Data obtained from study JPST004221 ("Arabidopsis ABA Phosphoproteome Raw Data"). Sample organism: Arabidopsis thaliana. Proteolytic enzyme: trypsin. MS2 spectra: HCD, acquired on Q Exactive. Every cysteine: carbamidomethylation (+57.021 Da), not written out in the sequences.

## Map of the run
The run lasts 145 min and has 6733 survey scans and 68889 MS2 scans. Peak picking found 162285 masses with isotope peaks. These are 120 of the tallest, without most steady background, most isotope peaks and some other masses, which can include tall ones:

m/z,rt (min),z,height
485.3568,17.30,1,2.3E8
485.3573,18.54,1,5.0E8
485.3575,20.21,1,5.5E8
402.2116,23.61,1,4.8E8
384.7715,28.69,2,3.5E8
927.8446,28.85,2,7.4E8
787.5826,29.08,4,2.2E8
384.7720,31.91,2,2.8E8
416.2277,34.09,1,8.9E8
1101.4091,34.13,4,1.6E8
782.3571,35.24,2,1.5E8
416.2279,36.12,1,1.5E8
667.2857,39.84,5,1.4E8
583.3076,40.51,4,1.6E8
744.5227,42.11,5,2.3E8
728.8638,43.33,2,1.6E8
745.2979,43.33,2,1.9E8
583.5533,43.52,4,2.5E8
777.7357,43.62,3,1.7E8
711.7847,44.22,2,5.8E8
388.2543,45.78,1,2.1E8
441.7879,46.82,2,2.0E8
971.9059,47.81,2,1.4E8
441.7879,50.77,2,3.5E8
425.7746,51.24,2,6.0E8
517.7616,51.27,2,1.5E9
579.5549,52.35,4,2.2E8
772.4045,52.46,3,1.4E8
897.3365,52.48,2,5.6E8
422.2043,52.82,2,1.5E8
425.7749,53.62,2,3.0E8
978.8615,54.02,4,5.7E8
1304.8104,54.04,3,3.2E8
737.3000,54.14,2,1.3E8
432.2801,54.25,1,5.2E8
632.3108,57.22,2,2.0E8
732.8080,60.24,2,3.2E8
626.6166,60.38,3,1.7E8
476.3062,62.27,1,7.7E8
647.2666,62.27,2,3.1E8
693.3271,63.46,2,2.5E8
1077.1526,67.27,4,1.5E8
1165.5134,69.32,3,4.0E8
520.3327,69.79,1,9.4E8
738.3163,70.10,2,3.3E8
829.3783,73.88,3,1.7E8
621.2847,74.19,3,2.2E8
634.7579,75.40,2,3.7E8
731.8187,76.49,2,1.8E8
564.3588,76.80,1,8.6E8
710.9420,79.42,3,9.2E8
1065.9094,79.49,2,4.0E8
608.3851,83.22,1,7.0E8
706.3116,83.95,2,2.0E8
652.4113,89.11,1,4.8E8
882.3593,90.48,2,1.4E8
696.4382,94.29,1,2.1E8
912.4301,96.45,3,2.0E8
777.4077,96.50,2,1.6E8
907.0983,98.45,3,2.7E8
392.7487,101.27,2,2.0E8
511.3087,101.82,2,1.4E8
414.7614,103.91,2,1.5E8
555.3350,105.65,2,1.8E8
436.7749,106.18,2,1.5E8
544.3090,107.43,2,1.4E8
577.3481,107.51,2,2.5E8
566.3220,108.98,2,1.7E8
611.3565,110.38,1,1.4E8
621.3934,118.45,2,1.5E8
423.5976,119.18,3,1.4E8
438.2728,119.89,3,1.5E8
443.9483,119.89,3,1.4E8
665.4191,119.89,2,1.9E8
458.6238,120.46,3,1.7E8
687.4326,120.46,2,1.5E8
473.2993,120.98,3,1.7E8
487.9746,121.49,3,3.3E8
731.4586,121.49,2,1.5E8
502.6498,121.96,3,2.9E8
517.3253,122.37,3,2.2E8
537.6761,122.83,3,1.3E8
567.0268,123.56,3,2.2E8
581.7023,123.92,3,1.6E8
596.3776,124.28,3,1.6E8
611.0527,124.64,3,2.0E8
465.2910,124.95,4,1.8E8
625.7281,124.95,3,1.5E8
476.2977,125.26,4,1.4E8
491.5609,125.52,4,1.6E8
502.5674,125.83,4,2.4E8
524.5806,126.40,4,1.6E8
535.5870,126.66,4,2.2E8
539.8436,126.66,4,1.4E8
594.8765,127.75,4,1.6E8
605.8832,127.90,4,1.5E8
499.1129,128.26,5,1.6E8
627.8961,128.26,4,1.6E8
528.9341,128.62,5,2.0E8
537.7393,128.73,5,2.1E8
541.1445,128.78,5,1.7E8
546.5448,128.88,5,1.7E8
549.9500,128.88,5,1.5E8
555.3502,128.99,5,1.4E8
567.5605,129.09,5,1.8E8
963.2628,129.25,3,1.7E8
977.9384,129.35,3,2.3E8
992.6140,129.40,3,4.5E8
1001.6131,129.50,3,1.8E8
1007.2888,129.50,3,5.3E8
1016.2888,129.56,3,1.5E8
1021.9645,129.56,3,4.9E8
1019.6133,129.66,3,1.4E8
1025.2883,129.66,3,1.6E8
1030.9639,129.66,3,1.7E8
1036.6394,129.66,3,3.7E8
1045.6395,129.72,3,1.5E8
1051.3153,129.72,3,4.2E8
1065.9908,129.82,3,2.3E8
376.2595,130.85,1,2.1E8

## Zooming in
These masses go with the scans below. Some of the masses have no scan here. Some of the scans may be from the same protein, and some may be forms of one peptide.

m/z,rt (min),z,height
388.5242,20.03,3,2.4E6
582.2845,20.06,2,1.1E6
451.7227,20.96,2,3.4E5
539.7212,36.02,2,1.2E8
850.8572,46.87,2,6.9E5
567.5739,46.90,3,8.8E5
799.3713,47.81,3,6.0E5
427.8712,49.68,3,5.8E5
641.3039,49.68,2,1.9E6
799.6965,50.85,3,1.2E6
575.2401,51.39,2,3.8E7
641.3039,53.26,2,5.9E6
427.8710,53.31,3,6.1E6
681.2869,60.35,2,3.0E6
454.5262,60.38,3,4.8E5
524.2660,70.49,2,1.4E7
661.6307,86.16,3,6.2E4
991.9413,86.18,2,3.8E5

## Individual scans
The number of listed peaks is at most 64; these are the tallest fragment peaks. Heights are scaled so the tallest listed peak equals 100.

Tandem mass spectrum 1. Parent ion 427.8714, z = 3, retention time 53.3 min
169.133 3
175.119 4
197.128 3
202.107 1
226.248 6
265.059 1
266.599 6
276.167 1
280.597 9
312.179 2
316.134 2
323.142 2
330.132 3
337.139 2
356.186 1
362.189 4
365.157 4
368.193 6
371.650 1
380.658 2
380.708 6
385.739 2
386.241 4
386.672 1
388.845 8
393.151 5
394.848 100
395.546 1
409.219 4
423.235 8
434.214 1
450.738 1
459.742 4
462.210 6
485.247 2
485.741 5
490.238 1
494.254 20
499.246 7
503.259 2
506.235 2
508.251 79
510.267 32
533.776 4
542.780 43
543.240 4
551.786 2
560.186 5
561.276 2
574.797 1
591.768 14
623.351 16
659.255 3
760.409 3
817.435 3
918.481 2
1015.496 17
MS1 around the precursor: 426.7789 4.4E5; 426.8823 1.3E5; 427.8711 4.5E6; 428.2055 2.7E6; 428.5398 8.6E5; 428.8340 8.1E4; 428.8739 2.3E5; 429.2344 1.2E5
Peptide candidates:
* VPS(+79.97)TGHLSFTR | very likely, 95%
Protein: Mechanosensitive ion channel protein 9 (MSL9, Q84M97)
Ions assigned: a2+ (169.133); y1+ (175.119); b2+ (197.128); y2+ (276.167); y5++ (312.179); b6++ (330.132); y6++ (380.708); b7++ (386.672); y10+++ (394.848); y7++ (409.219); y3+ (423.235); y8-H2O++ (450.738); y8++ (459.742); internal HLSF (485.247); y9-H3PO4++ (494.254); y4+ (510.267); y10-H3PO4++ (542.780); y9++ (543.240); internal PS(+79.97)TGH (560.186); b6-H3PO4+ (561.276); y10++ (591.768); y5+ (623.351); b6+ (659.255); y6+ (760.409); y7+ (817.435); y8+ (918.481)

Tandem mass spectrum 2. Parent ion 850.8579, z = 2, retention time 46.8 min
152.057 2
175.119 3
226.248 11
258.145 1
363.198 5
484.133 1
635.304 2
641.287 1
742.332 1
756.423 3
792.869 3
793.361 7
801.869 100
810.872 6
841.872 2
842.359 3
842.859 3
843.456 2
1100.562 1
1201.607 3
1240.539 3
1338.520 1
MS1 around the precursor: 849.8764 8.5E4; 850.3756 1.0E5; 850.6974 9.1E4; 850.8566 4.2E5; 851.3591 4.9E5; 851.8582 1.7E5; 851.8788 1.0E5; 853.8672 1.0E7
Peptide candidates:
* FGEQQS(+79.97)FRYDSTR | very likely, 90%
Protein: Mechanosensitive ion channel protein 9 (MSL9, Q84M97)
Ions assigned: y1+ (175.119); y3+ (363.198); y10-H3PO4++ (635.304); y5+ (641.287); p-H3PO4++ (801.869); p-NH3++ (842.359); p-NH3++ isotope (842.859); b10-H3PO4+ (1240.539); b10+ (1338.520)

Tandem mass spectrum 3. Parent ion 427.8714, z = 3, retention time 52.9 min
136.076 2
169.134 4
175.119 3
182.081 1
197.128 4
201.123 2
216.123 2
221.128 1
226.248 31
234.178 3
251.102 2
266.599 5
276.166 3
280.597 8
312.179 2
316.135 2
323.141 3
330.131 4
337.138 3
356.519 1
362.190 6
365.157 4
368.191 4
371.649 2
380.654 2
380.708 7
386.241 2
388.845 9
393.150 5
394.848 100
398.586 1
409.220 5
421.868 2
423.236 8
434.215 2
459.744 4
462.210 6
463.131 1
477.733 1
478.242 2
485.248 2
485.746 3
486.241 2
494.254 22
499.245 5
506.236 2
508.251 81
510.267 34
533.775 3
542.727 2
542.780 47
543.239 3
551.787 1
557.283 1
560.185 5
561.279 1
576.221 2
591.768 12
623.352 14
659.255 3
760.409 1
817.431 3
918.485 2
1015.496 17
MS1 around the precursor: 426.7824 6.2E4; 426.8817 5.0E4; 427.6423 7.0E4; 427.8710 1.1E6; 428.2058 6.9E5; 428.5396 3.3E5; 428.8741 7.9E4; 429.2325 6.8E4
The same precursor as scan 1 and at about the same time. Recurring here: scan 1's y6++, y7+, y7++, y8+, y8++, y9++, y10++ and y10+++.
Peptide candidates:
* VPS(+79.97)TGHLSFTR | near certain, 99%
Protein: Mechanosensitive ion channel protein 9 (MSL9, Q84M97)
Ions assigned: a2+ (169.134); y1+ (175.119); b2+ (197.128); y2+ (276.166); y5++ (312.179); b6++ (330.131); y6++ (380.708); y10+++ (394.848); y7++ (409.220); p-H2O+++ (421.868); y3+ (423.236); y8++ (459.744); internal S(+79.97)TGH (463.131); internal HLSF (485.248); y9-H3PO4++ (494.254); y4+ (510.267); y10-H3PO4++ (542.780); y9++ (543.239); internal PS(+79.97)TGH (560.185); b6-H3PO4+ (561.279); y10++ (591.768); y5+ (623.352); b6+ (659.255); y6+ (760.409); y7+ (817.431); y8+ (918.485)

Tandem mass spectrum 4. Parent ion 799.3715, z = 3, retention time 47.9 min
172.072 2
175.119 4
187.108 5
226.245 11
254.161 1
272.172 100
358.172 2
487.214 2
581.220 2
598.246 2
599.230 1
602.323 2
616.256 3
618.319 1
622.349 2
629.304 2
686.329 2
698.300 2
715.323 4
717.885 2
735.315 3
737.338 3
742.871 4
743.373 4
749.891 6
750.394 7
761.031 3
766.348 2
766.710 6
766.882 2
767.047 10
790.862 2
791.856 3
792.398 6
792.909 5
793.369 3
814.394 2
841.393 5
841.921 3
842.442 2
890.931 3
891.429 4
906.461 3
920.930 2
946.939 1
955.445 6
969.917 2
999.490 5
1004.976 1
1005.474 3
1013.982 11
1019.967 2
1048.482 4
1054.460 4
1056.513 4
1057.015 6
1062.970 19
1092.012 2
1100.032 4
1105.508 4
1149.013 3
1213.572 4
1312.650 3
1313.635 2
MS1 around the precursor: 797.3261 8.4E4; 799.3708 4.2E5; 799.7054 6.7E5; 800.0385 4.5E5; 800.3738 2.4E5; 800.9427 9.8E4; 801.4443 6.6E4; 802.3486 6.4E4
Peptide candidates:
* VSNGEEVVINVS(+79.97)DKEDSKDPR | likely, 70%
* VSNGEEVVINVSDKEDS(+79.97)KDPR | long shot, 25%
The peaks do not settle the modification site.
Protein: Mechanosensitive ion channel protein 9 (MSL9, Q84M97)
Ions assigned (best match): internal NG (172.072); y1+ (175.119); b2+ (187.108); y2-H2O+ (254.161); y2+ (272.172); b4+ (358.172); b5+ (487.214); b6-H2O+ (598.246); b6-NH3+ (599.230); y5+ (602.323); b6+ (616.256); y11-H3PO4++ (629.304); y12-H3PO4++ (686.329); b7-NH3+ (698.300); b7+ (715.323); y12++ (735.315); y19+++ (737.338); y13-H3PO4++ (742.871); y13-H3PO4++ isotope (743.373); y20+++ (766.348); p-H3PO4+++ (766.710); p-H3PO4+++ isotope (767.047); y13++ (791.856); y14-H3PO4++ (792.398); p-H2O+++ (793.369); b8+ (814.394); y14++ (841.393); y15++ (890.931); y15++ isotope (891.429); y16-H3PO4++ (906.461); y16-NH3++ (946.939); y16++ (955.445); y18-H3PO4++ (999.490); b19-H3PO4++ (1013.982); y17++ (1019.967); y18++ (1048.482); b19-NH3++ (1054.460); y19-H3PO4++ (1056.513); y19-H3PO4++ isotope (1057.015); b19++ (1062.970); y20-H3PO4++ (1100.032); y19++ (1105.508); y20++ (1149.013)

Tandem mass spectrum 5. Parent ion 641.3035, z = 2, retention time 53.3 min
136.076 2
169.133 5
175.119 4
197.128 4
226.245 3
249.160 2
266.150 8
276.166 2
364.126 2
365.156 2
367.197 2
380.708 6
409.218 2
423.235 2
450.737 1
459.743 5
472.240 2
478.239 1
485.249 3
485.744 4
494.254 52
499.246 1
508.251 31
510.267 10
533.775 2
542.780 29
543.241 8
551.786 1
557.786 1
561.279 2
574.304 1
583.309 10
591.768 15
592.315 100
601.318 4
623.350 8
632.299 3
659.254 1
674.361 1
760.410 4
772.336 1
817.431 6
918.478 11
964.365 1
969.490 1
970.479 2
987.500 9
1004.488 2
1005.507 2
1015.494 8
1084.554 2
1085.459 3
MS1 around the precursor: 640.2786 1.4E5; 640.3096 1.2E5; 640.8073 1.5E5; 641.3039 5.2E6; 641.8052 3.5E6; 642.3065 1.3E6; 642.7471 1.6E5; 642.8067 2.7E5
Same neutral mass as scan 1, at another charge and at about the same time. The peaks in common include scan 1's y6+, y6++, y7+, y7++, y8+, y8++, y9++ and y10++.
Peptide candidates:
* VPS(+79.97)TGHLSFTR | near certain, 99%
Protein: Mechanosensitive ion channel protein 9 (MSL9, Q84M97)
Ions assigned: a2+ (169.133); y1+ (175.119); b2+ (197.128); b3-H3PO4+ (266.150); y2+ (276.166); b3+ (364.126); b4-H3PO4+ (367.197); y6++ (380.708); y7++ (409.218); y3+ (423.235); y8-H2O++ (450.737); y8++ (459.743); internal HLSF (485.249); y9-H3PO4++ (494.254); y4+ (510.267); y10-H3PO4++ (542.780); y9++ (543.241); b6-H3PO4+ (561.279); y10++ (591.768); p-H3PO4++ (592.315); y5+ (623.350); p-H2O++ (632.299); b6+ (659.254); b7-H3PO4+ (674.361); y6+ (760.410); b7+ (772.336); y7+ (817.431); y8+ (918.478); y9-H3PO4+ (987.500); y10-H3PO4+ (1084.554)

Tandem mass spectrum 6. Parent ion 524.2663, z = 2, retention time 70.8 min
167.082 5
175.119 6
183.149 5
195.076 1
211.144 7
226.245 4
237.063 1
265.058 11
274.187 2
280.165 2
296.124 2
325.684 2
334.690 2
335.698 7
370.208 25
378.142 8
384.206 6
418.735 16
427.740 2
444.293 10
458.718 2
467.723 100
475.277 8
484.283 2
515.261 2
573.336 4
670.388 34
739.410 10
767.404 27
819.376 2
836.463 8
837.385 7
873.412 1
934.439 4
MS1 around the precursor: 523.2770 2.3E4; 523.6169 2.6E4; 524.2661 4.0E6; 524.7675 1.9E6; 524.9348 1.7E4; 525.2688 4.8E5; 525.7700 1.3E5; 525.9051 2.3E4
Peptide candidates:
* IPS(+79.97)PEGLVR | near certain, 99%
Protein: Mechanosensitive ion channel protein 9 (MSL9, Q84M97)
Ions assigned: y1+ (175.119); a2+ (183.149); b2+ (211.144); internal PS(+79.97)-CO (237.063); internal PS(+79.97) (265.058); y2+ (274.187); b3-H3PO4+ (280.165); y6++ (335.698); y7-H3PO4++ (370.208); b3+ (378.142); y8-H3PO4++ (418.735); y4+ (444.293); y8-H2O++ (458.718); y8++ (467.723); p-H3PO4++ (475.277); p-H2O++ (515.261); y5+ (573.336); y6+ (670.388); y7-H3PO4+ (739.410); y7-H2O+ (819.376); y8-H3PO4+ (836.463); y7+ (837.385); b8+ (873.412); y8+ (934.439)

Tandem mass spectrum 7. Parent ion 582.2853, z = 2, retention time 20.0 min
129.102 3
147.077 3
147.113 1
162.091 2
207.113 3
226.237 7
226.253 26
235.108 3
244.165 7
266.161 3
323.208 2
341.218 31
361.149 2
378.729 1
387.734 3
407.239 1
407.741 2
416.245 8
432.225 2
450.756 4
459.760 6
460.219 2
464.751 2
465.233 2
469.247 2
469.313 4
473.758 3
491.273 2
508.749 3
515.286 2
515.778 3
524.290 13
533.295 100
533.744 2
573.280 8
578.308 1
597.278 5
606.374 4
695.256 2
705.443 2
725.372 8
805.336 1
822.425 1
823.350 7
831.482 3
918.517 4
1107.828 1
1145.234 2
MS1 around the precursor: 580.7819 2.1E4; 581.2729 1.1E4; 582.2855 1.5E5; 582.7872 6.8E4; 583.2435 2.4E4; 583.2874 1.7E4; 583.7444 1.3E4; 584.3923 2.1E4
Peptide candidates:
* FSGS(+79.97)VHKPPK | near certain, 99%
Protein: Mechanosensitive ion channel protein 9 (MSL9, Q84M97)
Ions assigned: y1-H2O+ (129.102); y1+ (147.113); a2+ (207.113); b2+ (235.108); y2+ (244.165); internal HK (266.161); y3-H2O+ (323.208); y3+ (341.218); b4-H3PO4+ (361.149); y7-H3PO4++ (387.734); y8-H3PO4++ (416.245); y9-H3PO4++ (459.760); b5-H3PO4+ (460.219); y8++ (465.233); y4+ (469.313); y9++ (508.749); p-H3PO4++ (533.295); p-H2O++ (573.280); b6-H3PO4+ (597.278); y5+ (606.374); b6+ (695.256); y6+ (705.443); b7-H3PO4+ (725.372); b7-H2O+ (805.336); b8-H3PO4+ (822.425); b7+ (823.350); y8-H3PO4+ (831.482); y9-H3PO4+ (918.517)

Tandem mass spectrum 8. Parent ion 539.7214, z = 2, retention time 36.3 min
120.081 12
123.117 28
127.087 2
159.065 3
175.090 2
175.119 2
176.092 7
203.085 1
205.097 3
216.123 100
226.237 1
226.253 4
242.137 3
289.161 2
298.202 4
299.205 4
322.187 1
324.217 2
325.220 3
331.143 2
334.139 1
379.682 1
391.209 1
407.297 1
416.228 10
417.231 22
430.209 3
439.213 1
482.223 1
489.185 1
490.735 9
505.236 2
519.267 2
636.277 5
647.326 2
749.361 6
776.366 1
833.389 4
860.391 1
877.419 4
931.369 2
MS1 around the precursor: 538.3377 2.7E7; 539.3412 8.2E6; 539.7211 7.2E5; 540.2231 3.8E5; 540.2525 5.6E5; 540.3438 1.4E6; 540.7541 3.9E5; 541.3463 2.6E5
Peptide candidates:
* FGEQQS(+79.97)FR | near certain, 99%
Protein: Mechanosensitive ion channel protein 9 (MSL9, Q84M97)
Ions assigned: imm F (120.081); y1+ (175.119); b2+ (205.097); y2+ (322.187); b3+ (334.139); y3-H3PO4+ (391.209); y3+ (489.185); p-H3PO4++ (490.735); y4-H3PO4+ (519.267); y5-H3PO4+ (647.326); y6-H3PO4+ (776.366); y7-H3PO4+ (833.389); y7+ (931.369)
Further peaks fit a co-eluting peptide: AMQLMTDNR, charge 2, m/z 540.25; its peaks: b2+ (203.085); y2+ (289.161); b3+ (331.143); y4+ (505.236); y5+ (636.277); y6+ (749.361); y7+ (877.419)

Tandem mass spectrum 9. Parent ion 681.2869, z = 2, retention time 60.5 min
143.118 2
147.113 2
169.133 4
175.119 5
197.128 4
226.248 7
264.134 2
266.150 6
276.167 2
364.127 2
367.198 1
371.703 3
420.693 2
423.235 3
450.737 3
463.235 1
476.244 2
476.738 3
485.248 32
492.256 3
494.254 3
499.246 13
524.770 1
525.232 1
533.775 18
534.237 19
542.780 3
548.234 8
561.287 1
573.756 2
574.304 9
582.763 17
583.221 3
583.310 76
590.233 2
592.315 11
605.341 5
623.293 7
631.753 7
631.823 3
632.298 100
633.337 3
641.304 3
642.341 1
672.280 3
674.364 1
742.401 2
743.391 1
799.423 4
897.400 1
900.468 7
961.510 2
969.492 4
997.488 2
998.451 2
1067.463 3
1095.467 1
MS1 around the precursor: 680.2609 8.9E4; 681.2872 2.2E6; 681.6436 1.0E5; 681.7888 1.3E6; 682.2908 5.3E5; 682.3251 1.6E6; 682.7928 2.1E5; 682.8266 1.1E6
Compared with scan 5, the neutral mass is about 79.97 Da heavier. The peaks in common include scan 5's b2+, b3+, y1+, y2+ and y3+. Shifted by that mass, divided by the ion's charge: scan 5's y4+ to 590.233, y6++ to 420.693, y7+ to 897.400, y8+ to 998.451, y9++ to 583.221.
Peptide candidates:
* VPS(+79.97)TGHLS(+79.97)FTR | near certain, 99%
Protein: Mechanosensitive ion channel protein 9 (MSL9, Q84M97)
Ions assigned: a2+ (169.133); y1+ (175.119); b2+ (197.128); b3-H3PO4+ (266.150); y2+ (276.167); b3+ (364.127); b4-H3PO4+ (367.198); y6-H3PO4++ (371.703); y6++ (420.693); y3+ (423.235); y8-H3PO4++ (450.737); y4-H3PO4+ (492.256); y9-H3PO4++ (534.237); y10-H3PO4++ (582.763); y9++ (583.221); y4+ (590.233); y5-H3PO4+ (605.341); y10++ (631.753); p-H3PO4++ (632.298); p-H2O++ (672.280); b7-H3PO4+ (674.364); y6-H3PO4+ (742.401); y7-H3PO4+ (799.423); y7+ (897.400); y8-H3PO4+ (900.468); y8+ (998.451); y9-H3PO4+ (1067.463)

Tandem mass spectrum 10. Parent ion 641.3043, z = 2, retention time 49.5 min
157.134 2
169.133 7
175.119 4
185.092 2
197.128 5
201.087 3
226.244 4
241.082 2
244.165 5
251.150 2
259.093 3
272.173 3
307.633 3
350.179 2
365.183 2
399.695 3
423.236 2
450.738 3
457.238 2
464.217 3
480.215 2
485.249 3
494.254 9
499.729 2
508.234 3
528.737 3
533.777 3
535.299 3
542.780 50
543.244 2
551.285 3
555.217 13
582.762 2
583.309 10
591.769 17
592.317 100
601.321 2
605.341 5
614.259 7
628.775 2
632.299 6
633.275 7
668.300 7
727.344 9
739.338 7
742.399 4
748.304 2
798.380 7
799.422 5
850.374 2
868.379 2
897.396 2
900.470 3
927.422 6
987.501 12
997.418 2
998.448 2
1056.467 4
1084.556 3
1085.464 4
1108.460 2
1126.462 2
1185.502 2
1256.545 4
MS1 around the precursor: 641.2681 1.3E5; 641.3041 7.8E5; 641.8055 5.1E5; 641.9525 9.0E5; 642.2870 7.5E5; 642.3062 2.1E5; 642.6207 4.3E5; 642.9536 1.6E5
Same precursor as scan 5, but 4 min earlier. A modification may sit on another residue here, which would move the fragments between the two sites. Shared peaks include that scan's b2+, y1+, y3+, y9++ and y10++.
Peptide candidates:
* VPSTGHLS(+79.97)FTR | near certain, 98%
Protein: Mechanosensitive ion channel protein 9 (MSL9, Q84M97)
Ions assigned: a2+ (169.133); y1+ (175.119); internal PS (185.092); b2+ (197.128); internal HL (251.150); y3+ (423.236); y8-H3PO4++ (450.738); y9-H3PO4++ (494.254); y8++ (499.729); y10-H3PO4++ (542.780); y9++ (543.244); y10-H2O++ (582.762); y10++ (591.769); p-H3PO4++ (592.317); y5-H3PO4+ (605.341); p-H2O++ (632.299); y6-H3PO4+ (742.399); y7-H3PO4+ (799.422); y7+ (897.396); y8-H3PO4+ (900.470); y9-H3PO4+ (987.501); y8+ (998.448); y10-H3PO4+ (1084.556)

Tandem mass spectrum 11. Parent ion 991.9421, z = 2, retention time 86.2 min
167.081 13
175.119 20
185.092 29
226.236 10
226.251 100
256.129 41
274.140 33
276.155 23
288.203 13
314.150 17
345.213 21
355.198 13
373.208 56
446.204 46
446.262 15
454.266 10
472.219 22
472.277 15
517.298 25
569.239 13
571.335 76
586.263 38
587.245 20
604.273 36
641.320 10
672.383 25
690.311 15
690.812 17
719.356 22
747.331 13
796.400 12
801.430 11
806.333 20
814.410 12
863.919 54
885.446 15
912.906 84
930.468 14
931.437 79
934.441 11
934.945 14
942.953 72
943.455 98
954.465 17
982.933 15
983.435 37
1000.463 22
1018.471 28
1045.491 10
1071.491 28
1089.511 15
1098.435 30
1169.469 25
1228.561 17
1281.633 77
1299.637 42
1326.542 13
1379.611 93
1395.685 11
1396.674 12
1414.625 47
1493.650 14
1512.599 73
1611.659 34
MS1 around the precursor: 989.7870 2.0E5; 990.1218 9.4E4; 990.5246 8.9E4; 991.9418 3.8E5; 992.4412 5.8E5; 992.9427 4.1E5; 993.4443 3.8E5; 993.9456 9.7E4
Peptide candidates:
* ASPSFNPLAS(+79.97)PDSDAGIEK | near certain, 99%
Protein: Mechanosensitive ion channel protein 9 (MSL9, Q84M97)
Ions assigned: internal SP-H2O (167.081); internal SP (185.092); b3+ (256.129); y2+ (276.155); internal PSFN (446.204); y4+ (446.262); b5-H2O+ (472.219); y5+ (517.298); b6-H2O+ (586.263); b6-NH3+ (587.245); b6+ (604.273); y13-H3PO4++ (641.320); y13++ (690.311); y13++ isotope (690.812); y7+ (719.356); y14++ (747.331); b8-H2O+ (796.400); b8+ (814.410); y17-H3PO4++ (863.919); b9+ (885.446); y17++ (912.906); y9+ (931.437); p-H3PO4++ (942.953); p-H3PO4++ isotope (943.455); b10-H3PO4+ (954.465); p-H2O++ (982.933); p-NH3++ (983.435); y10-H3PO4+ (1000.463); y11-H3PO4+ (1071.491); y10+ (1098.435); y11+ (1169.469); y13-H3PO4+ (1281.633); y13+ (1379.611); y14-H3PO4+ (1395.685); y14+ (1493.650)

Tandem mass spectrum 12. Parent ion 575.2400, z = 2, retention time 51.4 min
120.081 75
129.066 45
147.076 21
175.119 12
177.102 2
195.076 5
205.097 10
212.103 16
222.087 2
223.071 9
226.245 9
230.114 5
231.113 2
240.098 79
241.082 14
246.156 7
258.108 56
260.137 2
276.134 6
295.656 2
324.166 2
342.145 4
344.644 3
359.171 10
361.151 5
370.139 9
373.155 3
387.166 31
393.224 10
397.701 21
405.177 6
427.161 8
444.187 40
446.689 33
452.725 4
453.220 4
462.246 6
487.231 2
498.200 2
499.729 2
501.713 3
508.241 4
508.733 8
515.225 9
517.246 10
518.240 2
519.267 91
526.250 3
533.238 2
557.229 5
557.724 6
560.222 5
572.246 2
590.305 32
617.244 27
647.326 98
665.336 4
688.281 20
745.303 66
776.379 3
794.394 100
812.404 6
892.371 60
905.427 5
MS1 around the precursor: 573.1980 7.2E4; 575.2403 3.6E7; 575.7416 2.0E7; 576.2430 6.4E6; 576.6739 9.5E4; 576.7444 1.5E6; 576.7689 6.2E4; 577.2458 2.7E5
Peptide candidates:
* EQFGAGS(+79.97)FAR | near certain, 99%
Protein: Mechanosensitive ion channel protein 9 (MSL9, Q84M97)
Ions assigned: imm F (120.081); internal GA (129.066); y1+ (175.119); internal FG-CO (177.102); internal FG (205.097); a2+ (230.114); b2-H2O+ (240.098); b2-NH3+ (241.082); y2+ (246.156); b2+ (258.108); y5-H3PO4++ (260.137); internal QF (276.134); y6-H3PO4++ (295.656); y7-H3PO4++ (324.166); y6++ (344.644); y7++ (373.155); b3-H2O+ (387.166); y3+ (393.224); y8-H3PO4++ (397.701); b3+ (405.177); b4-H2O+ (444.187); y8++ (446.689); y4-H3PO4+ (462.246); y9-H2O++ (501.713); b5-H2O+ (515.225); y5-H3PO4+ (519.267); p-H3PO4++ (526.250); b5+ (533.238); y4+ (560.222); b6-H2O+ (572.246); y6-H3PO4+ (590.305); y5+ (617.244); y7-H3PO4+ (647.326); y6+ (688.281); y7+ (745.303); y8-H3PO4+ (794.394); y8+ (892.371)

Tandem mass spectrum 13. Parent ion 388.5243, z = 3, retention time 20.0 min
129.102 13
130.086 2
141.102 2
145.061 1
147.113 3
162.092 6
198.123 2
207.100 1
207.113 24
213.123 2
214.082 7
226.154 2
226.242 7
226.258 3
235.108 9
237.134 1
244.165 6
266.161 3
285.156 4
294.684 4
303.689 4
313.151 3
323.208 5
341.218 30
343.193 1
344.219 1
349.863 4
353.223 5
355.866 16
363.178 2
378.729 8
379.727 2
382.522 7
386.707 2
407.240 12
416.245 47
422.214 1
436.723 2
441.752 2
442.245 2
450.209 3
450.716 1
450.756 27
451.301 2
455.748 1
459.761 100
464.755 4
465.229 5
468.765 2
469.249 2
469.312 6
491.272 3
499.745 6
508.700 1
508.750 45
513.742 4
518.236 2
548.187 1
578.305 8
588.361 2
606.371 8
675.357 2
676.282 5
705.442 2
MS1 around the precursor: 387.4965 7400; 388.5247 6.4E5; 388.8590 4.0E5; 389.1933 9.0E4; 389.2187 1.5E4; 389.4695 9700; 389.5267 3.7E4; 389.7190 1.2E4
Same neutral mass as scan 7, at another charge and at about the same time. The peaks in common include that scan's y1+, y2+, y3+, y4+, y5+, y6+, y8++ and y9++.
Peptide candidates:
* FSGS(+79.97)VHKPPK | near certain, 99%
Protein: Mechanosensitive ion channel protein 9 (MSL9, Q84M97)
Ions assigned: y1-H2O+ (129.102); y1-NH3+ (130.086); internal SG (145.061); y1+ (147.113); a2+ (207.113); y2-H2O+ (226.154); b2+ (235.108); internal VH (237.134); y2+ (244.165); internal HK (266.161); y5++ (303.689); y3-H2O+ (323.208); y3+ (341.218); y6++ (353.223); p-H3PO4+++ (355.866); p-H2O+++ (382.522); y8-H3PO4++ (416.245); y7++ (436.723); y4-H2O+ (451.301); y9-H3PO4++ (459.761); y8++ (465.229); y4+ (469.312); y9-H2O++ (499.745); y9++ (508.750); y5+ (606.371); y6+ (705.442)

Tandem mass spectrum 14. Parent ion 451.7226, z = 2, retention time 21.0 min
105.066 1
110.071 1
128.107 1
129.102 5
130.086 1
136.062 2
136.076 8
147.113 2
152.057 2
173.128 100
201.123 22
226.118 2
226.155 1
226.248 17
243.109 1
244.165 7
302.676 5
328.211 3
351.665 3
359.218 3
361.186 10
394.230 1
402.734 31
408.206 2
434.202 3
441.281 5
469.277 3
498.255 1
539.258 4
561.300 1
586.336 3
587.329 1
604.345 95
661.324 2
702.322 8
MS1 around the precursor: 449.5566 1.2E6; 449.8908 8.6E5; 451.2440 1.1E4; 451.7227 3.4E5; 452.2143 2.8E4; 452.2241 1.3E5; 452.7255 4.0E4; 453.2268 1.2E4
Peptide candidates:
* SIYS(+79.97)KPK | very likely, 90%
Protein: Mechanosensitive ion channel protein 9 (MSL9, Q84M97)
Ions assigned: y1-H2O+ (129.102); y1-NH3+ (130.086); imm Y (136.076); y1+ (147.113); a2+ (173.128); b2+ (201.123); y2-H2O+ (226.155); y2+ (244.165); y5-H3PO4++ (302.676); y5++ (351.665); y6-H3PO4++ (359.218); p-H3PO4++ (402.734); y6++ (408.206); y4-H3PO4+ (441.281); y4+ (539.258); b5-H3PO4+ (561.300); y5-H3PO4+ (604.345); y5+ (702.322)

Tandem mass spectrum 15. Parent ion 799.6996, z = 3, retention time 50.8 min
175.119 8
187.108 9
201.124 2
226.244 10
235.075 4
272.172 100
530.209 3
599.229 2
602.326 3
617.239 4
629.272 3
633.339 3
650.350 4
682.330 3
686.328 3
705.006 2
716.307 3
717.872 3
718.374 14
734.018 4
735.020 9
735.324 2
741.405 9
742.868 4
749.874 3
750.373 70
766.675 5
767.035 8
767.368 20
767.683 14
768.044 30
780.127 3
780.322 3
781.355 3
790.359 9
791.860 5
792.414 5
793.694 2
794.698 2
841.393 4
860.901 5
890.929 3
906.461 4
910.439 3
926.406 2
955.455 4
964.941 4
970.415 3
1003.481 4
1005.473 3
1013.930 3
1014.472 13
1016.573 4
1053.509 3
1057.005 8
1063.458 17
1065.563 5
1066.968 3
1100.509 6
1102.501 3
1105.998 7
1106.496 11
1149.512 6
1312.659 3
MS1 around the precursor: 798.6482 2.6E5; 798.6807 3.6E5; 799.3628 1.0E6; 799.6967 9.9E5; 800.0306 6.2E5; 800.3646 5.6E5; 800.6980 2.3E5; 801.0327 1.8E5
Peptide candidates:
* VSN(+0.98)GEEVVINVS(+79.97)DKEDSKDPR | very likely, 90%
Protein: Mechanosensitive ion channel protein 9 (MSL9, Q84M97)
Ions assigned: y1+ (175.119); b2+ (187.108); y2+ (272.172); b6-H2O+ (599.229); y5+ (602.326); b6+ (617.239); y12-H3PO4++ (686.328); b7+ (716.307); y12++ (735.324); y13-H3PO4++ (742.868); y20+++ (766.675); p-H3PO4+++ (767.035); p-H3PO4+++ isotope (767.368); y13++ (791.860); p-H2O+++ (793.694); y14++ (841.393); y15++ (890.929); y16-H3PO4++ (906.461); y16++ (955.455); b19-H3PO4++ (1014.472); y19-H3PO4++ (1057.005); b19++ (1063.458); y19++ (1105.998); y19++ isotope (1106.496); y20++ (1149.512)

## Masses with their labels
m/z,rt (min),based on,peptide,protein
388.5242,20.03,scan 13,FSGS(+79.97)VHKPPK,MSL9
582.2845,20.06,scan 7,FSGS(+79.97)VHKPPK,MSL9
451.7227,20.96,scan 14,SIYS(+79.97)KPK,MSL9
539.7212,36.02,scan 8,FGEQQS(+79.97)FR,MSL9
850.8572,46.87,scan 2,FGEQQS(+79.97)FRYDSTR,MSL9
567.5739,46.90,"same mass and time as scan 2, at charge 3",FGEQQS(+79.97)FRYDSTR,MSL9
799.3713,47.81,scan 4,VSNGEEVVINVS(+79.97)DKEDSKDPR (site uncertain),MSL9
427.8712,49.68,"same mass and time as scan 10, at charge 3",VPSTGHLS(+79.97)FTR,MSL9
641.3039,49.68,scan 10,VPSTGHLS(+79.97)FTR,MSL9
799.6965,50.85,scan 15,VSN(+0.98)GEEVVINVS(+79.97)DKEDSKDPR,MSL9
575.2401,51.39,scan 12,EQFGAGS(+79.97)FAR,MSL9
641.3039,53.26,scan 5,VPS(+79.97)TGHLSFTR,MSL9
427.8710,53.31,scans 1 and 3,VPS(+79.97)TGHLSFTR,MSL9
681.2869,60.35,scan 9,VPS(+79.97)TGHLS(+79.97)FTR,MSL9
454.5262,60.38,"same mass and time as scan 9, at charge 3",VPS(+79.97)TGHLS(+79.97)FTR,MSL9
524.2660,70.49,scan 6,IPS(+79.97)PEGLVR,MSL9
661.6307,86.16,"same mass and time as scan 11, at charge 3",ASPSFNPLAS(+79.97)PDSDAGIEK,MSL9
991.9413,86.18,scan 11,ASPSFNPLAS(+79.97)PDSDAGIEK,MSL9

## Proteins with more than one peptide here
- Scans 1, 2, 3, 4, 5, 6, 7, 8, 9, 10, 11, 12, 13, 14 and 15: 9 peptides of Mechanosensitive ion channel protein 9 (MSL9, Q84M97). These scans cover residues 6-45, 62-80, 87-93, 96-108, 118-127 and 361-371 of its 742 residues.